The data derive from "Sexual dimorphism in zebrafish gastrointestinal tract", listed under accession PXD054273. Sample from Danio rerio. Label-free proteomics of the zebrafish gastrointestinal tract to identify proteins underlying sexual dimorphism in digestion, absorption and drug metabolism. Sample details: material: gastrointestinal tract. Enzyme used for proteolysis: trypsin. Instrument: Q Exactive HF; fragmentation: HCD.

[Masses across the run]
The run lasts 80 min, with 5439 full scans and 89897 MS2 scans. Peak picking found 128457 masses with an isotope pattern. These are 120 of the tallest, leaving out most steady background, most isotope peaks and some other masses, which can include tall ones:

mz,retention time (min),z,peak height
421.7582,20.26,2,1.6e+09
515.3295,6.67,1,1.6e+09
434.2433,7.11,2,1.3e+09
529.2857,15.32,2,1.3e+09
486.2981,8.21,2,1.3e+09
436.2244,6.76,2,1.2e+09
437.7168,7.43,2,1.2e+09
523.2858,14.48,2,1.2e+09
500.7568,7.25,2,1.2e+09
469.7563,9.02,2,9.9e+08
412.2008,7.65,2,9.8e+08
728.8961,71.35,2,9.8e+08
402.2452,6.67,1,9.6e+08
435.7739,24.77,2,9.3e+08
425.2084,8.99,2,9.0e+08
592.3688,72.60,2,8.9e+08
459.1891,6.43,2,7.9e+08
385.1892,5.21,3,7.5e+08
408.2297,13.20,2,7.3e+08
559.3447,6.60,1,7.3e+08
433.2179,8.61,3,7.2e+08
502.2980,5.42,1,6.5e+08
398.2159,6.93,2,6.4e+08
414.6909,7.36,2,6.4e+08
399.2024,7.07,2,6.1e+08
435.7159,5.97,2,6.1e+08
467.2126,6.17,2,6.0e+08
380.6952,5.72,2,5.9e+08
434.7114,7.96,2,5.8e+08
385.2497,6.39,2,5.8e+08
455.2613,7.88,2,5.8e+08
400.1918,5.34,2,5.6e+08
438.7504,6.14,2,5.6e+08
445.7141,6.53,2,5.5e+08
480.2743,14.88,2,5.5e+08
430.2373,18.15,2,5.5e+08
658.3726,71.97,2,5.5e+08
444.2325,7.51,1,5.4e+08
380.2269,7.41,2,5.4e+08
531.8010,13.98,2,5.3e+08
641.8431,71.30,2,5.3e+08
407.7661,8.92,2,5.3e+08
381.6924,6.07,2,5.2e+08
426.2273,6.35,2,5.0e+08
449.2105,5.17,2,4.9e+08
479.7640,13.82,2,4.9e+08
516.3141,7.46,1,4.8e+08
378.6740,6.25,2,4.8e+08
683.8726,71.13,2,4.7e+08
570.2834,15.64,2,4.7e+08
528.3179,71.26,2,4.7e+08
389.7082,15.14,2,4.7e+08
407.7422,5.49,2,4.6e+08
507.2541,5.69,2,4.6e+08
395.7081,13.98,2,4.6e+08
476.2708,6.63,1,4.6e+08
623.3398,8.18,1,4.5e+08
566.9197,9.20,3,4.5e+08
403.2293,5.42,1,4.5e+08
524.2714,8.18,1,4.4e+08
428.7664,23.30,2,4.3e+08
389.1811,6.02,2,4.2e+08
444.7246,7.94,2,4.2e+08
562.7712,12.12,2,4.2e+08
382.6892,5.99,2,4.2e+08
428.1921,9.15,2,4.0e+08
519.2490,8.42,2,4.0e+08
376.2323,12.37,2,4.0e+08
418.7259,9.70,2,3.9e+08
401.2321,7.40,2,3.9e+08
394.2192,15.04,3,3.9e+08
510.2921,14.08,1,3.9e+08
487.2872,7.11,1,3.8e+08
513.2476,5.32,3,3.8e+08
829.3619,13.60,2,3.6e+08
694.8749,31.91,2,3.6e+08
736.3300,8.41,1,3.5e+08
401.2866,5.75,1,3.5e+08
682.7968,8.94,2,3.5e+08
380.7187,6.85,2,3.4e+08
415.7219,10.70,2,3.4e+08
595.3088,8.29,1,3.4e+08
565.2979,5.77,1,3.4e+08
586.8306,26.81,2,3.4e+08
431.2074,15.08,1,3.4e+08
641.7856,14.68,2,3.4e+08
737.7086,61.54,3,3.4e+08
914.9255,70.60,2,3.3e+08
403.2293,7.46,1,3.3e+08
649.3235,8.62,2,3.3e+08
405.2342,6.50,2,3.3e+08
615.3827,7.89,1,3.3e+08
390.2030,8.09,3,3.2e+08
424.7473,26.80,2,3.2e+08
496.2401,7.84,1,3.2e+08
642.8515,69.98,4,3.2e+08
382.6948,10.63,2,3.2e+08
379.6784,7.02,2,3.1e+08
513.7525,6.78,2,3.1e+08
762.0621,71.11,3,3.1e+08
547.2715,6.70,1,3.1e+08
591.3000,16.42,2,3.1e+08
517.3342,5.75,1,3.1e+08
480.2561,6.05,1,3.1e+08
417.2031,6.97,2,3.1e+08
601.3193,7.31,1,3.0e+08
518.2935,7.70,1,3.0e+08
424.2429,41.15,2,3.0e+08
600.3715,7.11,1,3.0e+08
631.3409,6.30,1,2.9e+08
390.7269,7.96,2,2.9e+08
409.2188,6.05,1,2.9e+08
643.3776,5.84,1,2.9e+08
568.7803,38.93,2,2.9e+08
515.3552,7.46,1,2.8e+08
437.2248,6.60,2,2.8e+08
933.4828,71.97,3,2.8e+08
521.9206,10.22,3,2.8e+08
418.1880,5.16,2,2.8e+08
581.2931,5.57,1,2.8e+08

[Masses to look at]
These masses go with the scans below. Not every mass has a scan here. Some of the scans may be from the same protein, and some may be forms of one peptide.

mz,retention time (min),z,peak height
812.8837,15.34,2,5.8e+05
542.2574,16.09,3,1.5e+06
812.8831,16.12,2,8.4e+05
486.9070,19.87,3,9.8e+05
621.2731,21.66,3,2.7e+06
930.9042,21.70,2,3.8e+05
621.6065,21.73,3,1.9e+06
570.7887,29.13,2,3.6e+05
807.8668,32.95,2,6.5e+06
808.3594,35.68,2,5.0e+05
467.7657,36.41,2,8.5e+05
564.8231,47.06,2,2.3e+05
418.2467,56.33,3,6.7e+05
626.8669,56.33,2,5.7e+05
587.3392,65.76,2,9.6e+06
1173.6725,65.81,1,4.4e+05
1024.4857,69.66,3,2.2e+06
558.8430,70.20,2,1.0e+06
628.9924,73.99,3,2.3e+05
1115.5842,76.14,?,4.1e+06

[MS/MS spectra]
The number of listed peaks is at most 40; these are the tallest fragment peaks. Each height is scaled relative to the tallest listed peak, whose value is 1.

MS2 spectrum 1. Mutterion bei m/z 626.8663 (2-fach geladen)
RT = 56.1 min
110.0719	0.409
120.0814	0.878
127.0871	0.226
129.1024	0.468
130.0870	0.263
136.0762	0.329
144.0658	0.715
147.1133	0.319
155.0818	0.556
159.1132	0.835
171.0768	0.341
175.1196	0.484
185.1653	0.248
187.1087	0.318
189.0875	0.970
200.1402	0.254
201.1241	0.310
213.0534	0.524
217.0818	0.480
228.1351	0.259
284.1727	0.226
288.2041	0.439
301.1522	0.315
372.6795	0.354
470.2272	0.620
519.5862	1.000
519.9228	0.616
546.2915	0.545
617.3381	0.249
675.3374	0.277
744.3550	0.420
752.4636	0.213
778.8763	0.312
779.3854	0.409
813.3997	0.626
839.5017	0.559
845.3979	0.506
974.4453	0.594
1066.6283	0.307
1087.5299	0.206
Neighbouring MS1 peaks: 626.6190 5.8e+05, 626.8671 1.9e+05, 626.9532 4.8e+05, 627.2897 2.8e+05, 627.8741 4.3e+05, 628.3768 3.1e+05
Leading candidate: SVNLSLLELHK
Match confidence: almost certain
Source protein: Ferritin (fth1b, Q66HX7)
Peak labels: 159.1132: a2, 839.5017: y7, 129.1024: y1-18, 110.0719: Imm-H, 147.1133: y1, 187.1087: b2, 301.1522: b3, 1066.6283: y9, 130.0870: y1-17, 284.1727: y2, 752.4636: y6

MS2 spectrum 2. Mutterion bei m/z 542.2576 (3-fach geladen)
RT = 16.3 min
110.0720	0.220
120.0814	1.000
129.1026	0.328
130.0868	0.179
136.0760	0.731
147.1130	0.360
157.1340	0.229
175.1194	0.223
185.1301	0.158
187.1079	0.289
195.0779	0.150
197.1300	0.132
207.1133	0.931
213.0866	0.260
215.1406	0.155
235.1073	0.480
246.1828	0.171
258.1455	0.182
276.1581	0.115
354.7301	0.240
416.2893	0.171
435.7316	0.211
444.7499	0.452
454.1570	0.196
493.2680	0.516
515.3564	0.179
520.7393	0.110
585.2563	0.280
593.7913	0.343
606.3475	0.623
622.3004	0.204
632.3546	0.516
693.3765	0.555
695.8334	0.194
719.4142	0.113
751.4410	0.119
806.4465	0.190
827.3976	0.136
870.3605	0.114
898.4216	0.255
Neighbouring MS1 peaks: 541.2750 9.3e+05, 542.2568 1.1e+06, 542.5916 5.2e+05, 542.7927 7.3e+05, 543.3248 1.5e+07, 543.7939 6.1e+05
Leading candidate: AYFGPNNNDKVEEK
Match confidence: highly likely
Source protein: Endonuclease domain-containing 1 protein precursor (fd46g04, A0AB13AB15)
Peak labels: 120.0814: Imm-F, 207.1133: a2, 136.0760: Imm-Y, 632.3546: y5, 235.1073: b2, 147.1130: y1, 593.7913: y10^2, 129.1026: y1-18, 622.3004: y11^2, 695.8334: y12^2, 258.1455: y2-18, 130.0868: y1-17, 276.1581: y2

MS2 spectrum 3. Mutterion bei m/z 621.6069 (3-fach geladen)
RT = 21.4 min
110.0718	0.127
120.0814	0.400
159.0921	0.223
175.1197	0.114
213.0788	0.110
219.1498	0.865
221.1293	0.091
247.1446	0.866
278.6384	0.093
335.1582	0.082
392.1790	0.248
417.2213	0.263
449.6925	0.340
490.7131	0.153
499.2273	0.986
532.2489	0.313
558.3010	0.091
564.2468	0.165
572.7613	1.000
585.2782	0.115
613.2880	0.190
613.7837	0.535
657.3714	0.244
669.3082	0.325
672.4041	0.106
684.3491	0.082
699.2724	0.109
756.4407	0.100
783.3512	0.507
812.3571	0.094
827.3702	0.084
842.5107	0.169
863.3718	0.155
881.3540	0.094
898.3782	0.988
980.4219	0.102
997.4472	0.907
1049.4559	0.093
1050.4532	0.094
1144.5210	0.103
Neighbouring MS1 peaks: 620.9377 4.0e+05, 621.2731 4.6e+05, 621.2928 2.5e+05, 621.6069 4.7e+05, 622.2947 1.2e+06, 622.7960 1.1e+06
Leading candidate: HIC[+57.0215]QC[+57.0215]LWDEDDNKK as its M+2 isotope
Match confidence: about even
Source protein: Endonuclease domain-containing 1 protein precursor (fd46g04, A0AB13AB15), if the peptide is right
Peak labels: 572.7613: y9-18^2, 159.0921: Imm-W, 863.3718: y7, 490.7131: b7-18^2, 110.0718: Imm-H, 699.2724: b5, 1144.5210: y9-18, 980.4219: b7-18, 812.3571: b6, 1050.4532: y8 isotope, 1049.4559: y8

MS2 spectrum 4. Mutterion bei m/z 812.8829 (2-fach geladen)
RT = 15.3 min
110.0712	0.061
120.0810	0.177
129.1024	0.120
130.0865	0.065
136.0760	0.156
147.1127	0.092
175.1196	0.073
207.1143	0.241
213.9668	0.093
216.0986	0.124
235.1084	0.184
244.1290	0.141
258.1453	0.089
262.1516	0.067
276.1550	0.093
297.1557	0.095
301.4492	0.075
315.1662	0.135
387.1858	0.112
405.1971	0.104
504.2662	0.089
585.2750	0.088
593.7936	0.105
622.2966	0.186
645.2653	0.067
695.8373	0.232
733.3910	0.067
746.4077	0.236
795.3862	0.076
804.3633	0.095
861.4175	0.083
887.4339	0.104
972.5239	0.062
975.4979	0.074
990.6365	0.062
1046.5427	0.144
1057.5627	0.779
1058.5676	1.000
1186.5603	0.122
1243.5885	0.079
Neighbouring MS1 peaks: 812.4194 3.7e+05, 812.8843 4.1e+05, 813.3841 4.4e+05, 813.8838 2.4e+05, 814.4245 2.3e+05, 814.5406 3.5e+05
The same neutral mass as scan 2, at another charge. The peaks in common include scan 2's b2, y1, y2, y10^2, y11^2 and y12^2.
Leading candidate: AYFGPNNNDKVEEK
Match confidence: almost certain
Source protein: Endonuclease domain-containing 1 protein precursor (fd46g04, A0AB13AB15)
Peak labels: 207.1143: a2, 695.8373: y12^2, 622.2966: y11^2, 235.1084: b2, 120.0810: Imm-F, 136.0760: Imm-Y, 1186.5603: y10, 129.1024: y1-18, 387.1858: y3-18, 593.7936: y10^2, 405.1971: y3, 804.3633: precursor-17^2, 276.1550: y2, 147.1127: y1, 258.1453: y2-18, 504.2662: y4, 585.2750: y10-17^2, 861.4175: y7, 1243.5885: y11, 130.0865: y1-17

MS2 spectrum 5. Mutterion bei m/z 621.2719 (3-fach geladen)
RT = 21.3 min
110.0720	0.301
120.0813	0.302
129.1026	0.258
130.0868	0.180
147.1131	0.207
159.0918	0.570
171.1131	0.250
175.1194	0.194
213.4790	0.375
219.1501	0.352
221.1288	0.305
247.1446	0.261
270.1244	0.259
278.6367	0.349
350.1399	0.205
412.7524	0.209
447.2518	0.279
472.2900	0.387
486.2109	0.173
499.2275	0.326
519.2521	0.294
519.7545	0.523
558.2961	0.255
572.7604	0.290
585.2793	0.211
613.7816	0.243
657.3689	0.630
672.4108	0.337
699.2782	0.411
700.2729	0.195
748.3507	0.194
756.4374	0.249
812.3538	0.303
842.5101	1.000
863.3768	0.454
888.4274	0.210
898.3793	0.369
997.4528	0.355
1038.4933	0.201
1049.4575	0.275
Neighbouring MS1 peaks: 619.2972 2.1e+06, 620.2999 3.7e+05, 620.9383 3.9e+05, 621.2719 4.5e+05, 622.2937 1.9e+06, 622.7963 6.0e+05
Leading candidate: HIC[+57.0215]QC[+57.0215]LWDEDDNKK as its M+1 isotope
Match confidence: highly likely
Source protein: Endonuclease domain-containing 1 protein precursor (fd46g04, A0AB13AB15)
Peak labels: 159.0918: Imm-W, 863.3768: y7, 699.2782: b5, 812.3538: b6, 110.0720: Imm-H, 1049.4575: y8, 270.1244: b4^2, 129.1026: y1-18, 147.1131: y1, 350.1399: b5^2, 748.3507: y6, 130.0868: y1-17

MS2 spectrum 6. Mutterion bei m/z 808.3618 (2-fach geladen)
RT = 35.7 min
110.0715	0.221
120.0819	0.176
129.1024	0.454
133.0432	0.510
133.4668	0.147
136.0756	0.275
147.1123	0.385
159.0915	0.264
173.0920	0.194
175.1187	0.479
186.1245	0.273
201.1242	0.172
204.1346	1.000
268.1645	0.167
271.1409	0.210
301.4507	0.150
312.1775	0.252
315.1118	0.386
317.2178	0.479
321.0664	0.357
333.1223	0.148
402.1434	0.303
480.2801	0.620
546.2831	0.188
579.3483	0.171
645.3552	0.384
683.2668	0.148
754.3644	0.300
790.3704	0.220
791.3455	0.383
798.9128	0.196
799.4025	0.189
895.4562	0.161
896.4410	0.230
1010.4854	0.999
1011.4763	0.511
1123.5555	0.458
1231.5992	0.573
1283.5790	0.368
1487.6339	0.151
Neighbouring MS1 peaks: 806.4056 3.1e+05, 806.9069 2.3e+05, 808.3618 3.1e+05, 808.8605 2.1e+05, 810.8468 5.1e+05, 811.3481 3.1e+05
Leading candidate: ATC[+57.0215]C[+57.0215]LN[+0.9840]SNDVYIGK
Match confidence: about even
Alternative assignments: ATC[+57.0215]C[+57.0215]LNSN[+0.9840]DVYIGK (less likely)
Source protein: Endonuclease domain-containing 1 protein precursor (fd46g04, A0AB13AB15)
Peak labels, taking the likeliest candidate: 204.1346: y2, 1010.4854: y9, 480.2801: y4, 133.0432: Imm-C(cam), 317.2178: y3, 1123.5555: y10, 129.1024: y1-18, 315.1118: b3-18, 147.1123: y1, 1283.5790: y11, 321.0664: C[+57.0215]C[+57.0215] internal, 136.0756: Imm-Y, 186.1245: y2-18, 173.0920: b2, 579.3483: y5, 895.4562: y8, 333.1223: b3

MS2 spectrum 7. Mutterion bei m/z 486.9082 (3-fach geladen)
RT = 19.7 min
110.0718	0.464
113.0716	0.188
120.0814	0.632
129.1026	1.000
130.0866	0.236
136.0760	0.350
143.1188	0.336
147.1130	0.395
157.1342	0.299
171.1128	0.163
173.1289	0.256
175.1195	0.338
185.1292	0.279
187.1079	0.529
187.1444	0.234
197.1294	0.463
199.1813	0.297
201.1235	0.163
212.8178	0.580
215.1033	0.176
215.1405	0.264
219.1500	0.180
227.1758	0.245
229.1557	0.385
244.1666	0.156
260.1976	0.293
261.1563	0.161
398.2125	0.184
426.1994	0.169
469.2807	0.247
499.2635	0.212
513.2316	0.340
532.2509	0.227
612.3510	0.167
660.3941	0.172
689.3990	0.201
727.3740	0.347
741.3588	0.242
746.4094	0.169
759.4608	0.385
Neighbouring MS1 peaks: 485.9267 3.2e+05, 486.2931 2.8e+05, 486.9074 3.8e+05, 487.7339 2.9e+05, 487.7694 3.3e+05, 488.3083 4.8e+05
Leading candidate: unknown

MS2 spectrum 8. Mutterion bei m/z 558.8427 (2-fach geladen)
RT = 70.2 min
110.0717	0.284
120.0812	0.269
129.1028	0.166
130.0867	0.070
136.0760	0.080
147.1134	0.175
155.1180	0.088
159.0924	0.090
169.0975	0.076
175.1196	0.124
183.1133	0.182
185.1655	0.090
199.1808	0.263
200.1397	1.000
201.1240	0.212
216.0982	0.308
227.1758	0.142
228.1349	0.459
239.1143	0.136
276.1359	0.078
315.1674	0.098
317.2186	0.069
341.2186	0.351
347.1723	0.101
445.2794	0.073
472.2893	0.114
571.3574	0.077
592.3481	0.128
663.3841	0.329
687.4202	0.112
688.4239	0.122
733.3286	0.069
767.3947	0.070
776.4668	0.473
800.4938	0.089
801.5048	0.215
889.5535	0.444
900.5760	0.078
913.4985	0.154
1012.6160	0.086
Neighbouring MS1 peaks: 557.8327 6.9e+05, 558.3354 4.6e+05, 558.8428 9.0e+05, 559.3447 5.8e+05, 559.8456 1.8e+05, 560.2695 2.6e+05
Leading candidate: NLLLAFQVAK
Match confidence: almost certain
Source protein: MMS19 nucleotide excision repair protein homolog (mms19, E7FBU4)
Peak labels: 200.1397: a2, 776.4668: y7, 228.1349: b2, 889.5535: y8, 341.2186: b3, 663.3841: y6, 120.0812: Imm-F, 199.1808: LL-28 internal, 201.1240: y2-17, 147.1134: y1, 129.1028: y1-18, 227.1758: LL internal, 592.3481: y5, 347.1723: AFQ internal, 276.1359: FQ internal, 445.2794: y4, 130.0867: y1-17, 317.2186: y3

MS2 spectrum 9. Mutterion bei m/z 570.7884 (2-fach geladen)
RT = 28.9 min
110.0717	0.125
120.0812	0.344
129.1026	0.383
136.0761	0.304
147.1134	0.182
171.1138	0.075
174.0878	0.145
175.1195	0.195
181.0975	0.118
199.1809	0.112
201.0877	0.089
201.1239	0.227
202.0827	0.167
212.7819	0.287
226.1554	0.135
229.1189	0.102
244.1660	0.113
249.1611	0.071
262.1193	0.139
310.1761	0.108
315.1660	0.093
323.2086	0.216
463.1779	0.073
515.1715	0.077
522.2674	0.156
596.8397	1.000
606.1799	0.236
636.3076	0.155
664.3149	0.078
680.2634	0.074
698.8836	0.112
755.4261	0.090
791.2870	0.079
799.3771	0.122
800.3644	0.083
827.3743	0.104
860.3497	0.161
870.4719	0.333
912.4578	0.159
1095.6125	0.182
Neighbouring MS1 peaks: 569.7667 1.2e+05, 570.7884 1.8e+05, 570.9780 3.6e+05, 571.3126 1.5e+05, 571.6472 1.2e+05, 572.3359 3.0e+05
Leading candidate: EVLYNPSYR
Match confidence: highly likely
Source protein: UDP-glucuronosyltransferase (ugt5a1, A0A8M1N8A6)
Peak labels: 136.0761: Imm-Y, 201.1239: a2, 175.1195: y1, 912.4578: y7, 522.2674: y4, 636.3076: y5, 799.3771: y6, 229.1189: b2

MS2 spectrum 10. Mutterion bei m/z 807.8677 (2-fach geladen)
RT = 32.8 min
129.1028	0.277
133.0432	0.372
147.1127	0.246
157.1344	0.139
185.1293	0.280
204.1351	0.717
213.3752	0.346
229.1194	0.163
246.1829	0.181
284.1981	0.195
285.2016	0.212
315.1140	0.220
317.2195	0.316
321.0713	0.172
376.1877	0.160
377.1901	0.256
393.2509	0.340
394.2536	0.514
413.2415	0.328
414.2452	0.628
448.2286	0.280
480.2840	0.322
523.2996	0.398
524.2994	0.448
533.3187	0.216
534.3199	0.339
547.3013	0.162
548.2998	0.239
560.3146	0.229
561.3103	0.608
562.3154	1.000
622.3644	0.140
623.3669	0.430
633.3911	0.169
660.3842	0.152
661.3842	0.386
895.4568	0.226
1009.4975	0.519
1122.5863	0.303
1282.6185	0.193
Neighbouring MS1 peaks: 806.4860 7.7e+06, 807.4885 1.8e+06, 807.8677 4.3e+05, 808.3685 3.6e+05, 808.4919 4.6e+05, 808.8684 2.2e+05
Leading candidate: ATC[+57.0215]C[+57.0215]LNSNDVYIGK
Match confidence: almost certain
Source protein: Endonuclease domain-containing 1 protein precursor (fd46g04, A0AB13AB15)
Peak labels: 204.1351: y2, 1009.4975: y9, 133.0432: Imm-C(cam), 480.2840: y4, 317.2195: y3, 1122.5863: y10, 448.2286: y8^2, 129.1028: y1-18, 147.1127: y1, 895.4568: y8, 315.1140: b3-18, 1282.6185: y11

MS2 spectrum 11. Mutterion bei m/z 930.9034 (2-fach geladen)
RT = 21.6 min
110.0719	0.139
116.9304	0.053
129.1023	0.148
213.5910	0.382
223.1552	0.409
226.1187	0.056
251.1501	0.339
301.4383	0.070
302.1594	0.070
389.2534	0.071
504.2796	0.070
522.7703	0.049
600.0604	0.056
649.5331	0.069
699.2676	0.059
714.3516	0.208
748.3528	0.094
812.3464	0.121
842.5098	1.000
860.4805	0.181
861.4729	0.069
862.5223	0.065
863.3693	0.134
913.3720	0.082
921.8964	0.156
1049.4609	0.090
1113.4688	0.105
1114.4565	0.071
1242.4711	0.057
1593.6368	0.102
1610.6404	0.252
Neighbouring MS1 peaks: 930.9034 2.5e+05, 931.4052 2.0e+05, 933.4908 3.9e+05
Leading candidate: HIC[+57.0215]QC[+57.0215]LWDEDDNKK
Match confidence: almost certain
Source protein: Endonuclease domain-containing 1 protein precursor (fd46g04, A0AB13AB15)
Peak labels: 223.1552: a2, 251.1501: b2, 1610.6404: y12, 921.8964: precursor-18^2, 129.1023: y1-18, 110.0719: Imm-H, 863.3693: y7, 812.3464: b6, 1113.4688: b8, 1593.6368: y12-17, 748.3528: y6, 1049.4609: y8, 389.2534: y3, 504.2796: y4, 699.2676: b5

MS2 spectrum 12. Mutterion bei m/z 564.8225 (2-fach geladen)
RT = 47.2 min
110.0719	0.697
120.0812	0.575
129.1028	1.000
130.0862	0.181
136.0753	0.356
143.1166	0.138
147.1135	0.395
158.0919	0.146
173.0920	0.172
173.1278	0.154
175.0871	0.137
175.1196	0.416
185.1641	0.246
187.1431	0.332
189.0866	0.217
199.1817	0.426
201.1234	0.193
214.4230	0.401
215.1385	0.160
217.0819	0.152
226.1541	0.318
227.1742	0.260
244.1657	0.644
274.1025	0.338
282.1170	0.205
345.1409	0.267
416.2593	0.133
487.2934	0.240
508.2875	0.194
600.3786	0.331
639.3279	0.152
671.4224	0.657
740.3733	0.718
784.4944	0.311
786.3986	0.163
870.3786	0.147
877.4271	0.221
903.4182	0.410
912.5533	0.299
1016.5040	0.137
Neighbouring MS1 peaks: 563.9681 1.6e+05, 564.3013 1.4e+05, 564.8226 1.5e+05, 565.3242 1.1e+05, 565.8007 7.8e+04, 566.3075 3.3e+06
Leading candidate: SEGAIAIAGALR
Match confidence: almost certain
Source protein: Ran GTPase-activating protein 1b isoform X1 (rangap1b, A0AC58GW48)
Peak labels: 671.4224: y7, 175.1196: y1, 274.1025: b3, 600.3786: y6, 784.4944: y8, 912.5533: y10, 345.1409: b4, 487.2934: y5, 189.0866: a2, 217.0819: b2, 158.0919: y1-17, 416.2593: y4

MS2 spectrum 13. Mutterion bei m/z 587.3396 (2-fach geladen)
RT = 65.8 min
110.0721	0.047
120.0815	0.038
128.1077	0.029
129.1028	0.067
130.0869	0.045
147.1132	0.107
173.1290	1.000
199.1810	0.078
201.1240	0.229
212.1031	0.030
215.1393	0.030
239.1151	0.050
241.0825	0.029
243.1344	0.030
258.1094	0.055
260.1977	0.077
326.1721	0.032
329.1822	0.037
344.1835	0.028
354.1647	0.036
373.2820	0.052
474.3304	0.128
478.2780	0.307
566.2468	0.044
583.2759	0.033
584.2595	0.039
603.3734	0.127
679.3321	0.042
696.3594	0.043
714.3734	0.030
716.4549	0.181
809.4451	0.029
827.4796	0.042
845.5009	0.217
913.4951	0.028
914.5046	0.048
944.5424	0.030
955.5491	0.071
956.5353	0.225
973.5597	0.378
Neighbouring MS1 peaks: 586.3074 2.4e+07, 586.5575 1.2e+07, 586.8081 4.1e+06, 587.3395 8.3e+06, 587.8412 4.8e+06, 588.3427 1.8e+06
Leading candidate: TVQELETLLK
Match confidence: almost certain
Source protein: Endonuclease domain-containing 1 protein precursor (fd46g04, A0AB13AB15)
Peak labels: 173.1290: a2, 973.5597: y8, 478.2780: y8-18^2, 201.1240: b2, 956.5353: y8-17, 845.5009: y7, 716.4549: y6, 474.3304: y4, 603.3734: y5, 147.1132: y1, 260.1977: y2, 955.5491: y8-18, 129.1028: y1-18, 258.1094: QE internal, 373.2820: y3, 130.0869: y1-17, 329.1822: b3, 326.1721: LET-18 internal, 243.1344: EL internal, 215.1393: TL internal, 344.1835: LET internal

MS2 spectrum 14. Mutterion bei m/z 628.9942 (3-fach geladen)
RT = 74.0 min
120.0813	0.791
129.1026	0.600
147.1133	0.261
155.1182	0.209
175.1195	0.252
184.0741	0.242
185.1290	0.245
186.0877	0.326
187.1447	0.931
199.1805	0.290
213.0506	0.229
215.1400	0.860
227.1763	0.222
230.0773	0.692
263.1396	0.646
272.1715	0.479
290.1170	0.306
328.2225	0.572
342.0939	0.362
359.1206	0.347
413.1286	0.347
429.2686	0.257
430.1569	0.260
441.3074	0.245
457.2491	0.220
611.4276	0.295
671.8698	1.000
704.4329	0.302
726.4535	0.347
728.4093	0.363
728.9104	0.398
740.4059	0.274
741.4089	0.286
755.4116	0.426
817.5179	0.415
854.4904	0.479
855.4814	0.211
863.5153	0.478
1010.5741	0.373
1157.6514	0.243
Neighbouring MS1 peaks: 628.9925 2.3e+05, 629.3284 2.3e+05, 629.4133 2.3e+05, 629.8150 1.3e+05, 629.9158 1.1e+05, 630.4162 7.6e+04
Leading candidate: DNEAIGQFFHDIIIPR
Match confidence: almost certain
Source protein: MMS19 nucleotide excision repair protein homolog (mms19, E7FBU4)
Peak labels: 671.8698: y11^2, 120.0813: Imm-F, 230.0773: b2, 272.1715: y2, 863.5153: y7, 755.4116: y13-17^2, 728.9104: y12^2 isotope, 1010.5741: y8, 728.4093: y12^2, 342.0939: b3-17, 413.1286: b4-17, 359.1206: b3, 726.4535: y6, 186.0877: GQ internal, 611.4276: y5, 199.1805: II-28 internal, 430.1569: b4, 175.1195: y1, 185.1290: AI internal, 1157.6514: y9, 213.0506: b2-17, 227.1763: II internal

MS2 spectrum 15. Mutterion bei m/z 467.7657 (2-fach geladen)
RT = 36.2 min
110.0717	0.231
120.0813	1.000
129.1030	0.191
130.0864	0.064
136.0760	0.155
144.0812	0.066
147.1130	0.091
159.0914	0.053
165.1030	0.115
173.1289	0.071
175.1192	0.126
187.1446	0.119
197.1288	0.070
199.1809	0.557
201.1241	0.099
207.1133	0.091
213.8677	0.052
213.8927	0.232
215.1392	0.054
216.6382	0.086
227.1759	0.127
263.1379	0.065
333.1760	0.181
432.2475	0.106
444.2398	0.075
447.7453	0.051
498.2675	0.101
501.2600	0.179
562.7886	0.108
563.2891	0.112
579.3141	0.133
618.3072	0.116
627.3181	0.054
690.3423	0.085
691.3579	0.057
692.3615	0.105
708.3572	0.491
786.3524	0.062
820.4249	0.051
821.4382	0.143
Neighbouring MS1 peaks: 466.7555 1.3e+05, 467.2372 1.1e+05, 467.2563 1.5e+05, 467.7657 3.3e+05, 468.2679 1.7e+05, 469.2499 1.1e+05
Leading candidate: LIEFVGEK
Match confidence: almost certain
Source protein: Cytochrome P450 2J5 isoform X1 (cyp2j20, A0A8M1PZ56)
Peak labels: 120.0813: Imm-F, 199.1809: a2, 708.3572: y6, 129.1030: y1-18, 333.1760: y3, 821.4382: y7, 579.3141: y5, 227.1759: b2, 432.2475: y4, 147.1130: y1, 690.3423: y6-18, 130.0864: y1-17

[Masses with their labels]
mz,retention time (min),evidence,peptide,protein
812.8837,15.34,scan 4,AYFGPNNNDKVEEK,fd46g04
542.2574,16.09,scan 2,AYFGPNNNDKVEEK,fd46g04
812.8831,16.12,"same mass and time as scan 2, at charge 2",AYFGPNNNDKVEEK,fd46g04
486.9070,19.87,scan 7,unknown,-
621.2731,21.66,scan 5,HIC[+57.0215]QC[+57.0215]LWDEDDNKK as its M+1 isotope,fd46g04
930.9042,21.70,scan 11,HIC[+57.0215]QC[+57.0215]LWDEDDNKK,fd46g04
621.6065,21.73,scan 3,HIC[+57.0215]QC[+57.0215]LWDEDDNKK as its M+2 isotope (only a guess),"fd46g04, if the peptide is right"
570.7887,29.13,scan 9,EVLYNPSYR,ugt5a1
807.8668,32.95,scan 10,ATC[+57.0215]C[+57.0215]LNSNDVYIGK,fd46g04
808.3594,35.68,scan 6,ATC[+57.0215]C[+57.0215]LN[+0.9840]SNDVYIGK (site uncertain),fd46g04
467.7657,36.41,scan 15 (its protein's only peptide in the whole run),LIEFVGEK,cyp2j20 (rests on one peptide)
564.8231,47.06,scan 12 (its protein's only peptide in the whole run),SEGAIAIAGALR,rangap1b (rests on one peptide)
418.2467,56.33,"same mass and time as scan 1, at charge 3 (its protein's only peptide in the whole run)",SVNLSLLELHK,fth1b (rests on one peptide)
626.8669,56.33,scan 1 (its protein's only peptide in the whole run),SVNLSLLELHK,fth1b (rests on one peptide)
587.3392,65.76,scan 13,TVQELETLLK,fd46g04
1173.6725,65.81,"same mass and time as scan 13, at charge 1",TVQELETLLK,fd46g04
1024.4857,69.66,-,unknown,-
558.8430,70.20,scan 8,NLLLAFQVAK,mms19
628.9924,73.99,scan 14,DNEAIGQFFHDIIIPR,mms19
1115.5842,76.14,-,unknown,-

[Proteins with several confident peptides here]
- Scans 2, 4, 5, 6, 10, 11 and 13: 4 peptides of Endonuclease domain-containing 1 protein precursor (fd46g04, A0AB13AB15). These scans cover residues 46-59 and 210-247 of its 272 residues. Scan 3 may belong here too.
- Scans 8 and 14: 2 peptides of MMS19 nucleotide excision repair protein homolog (mms19, E7FBU4). These scans cover residues 183-192 and 621-636 of its 1043 residues.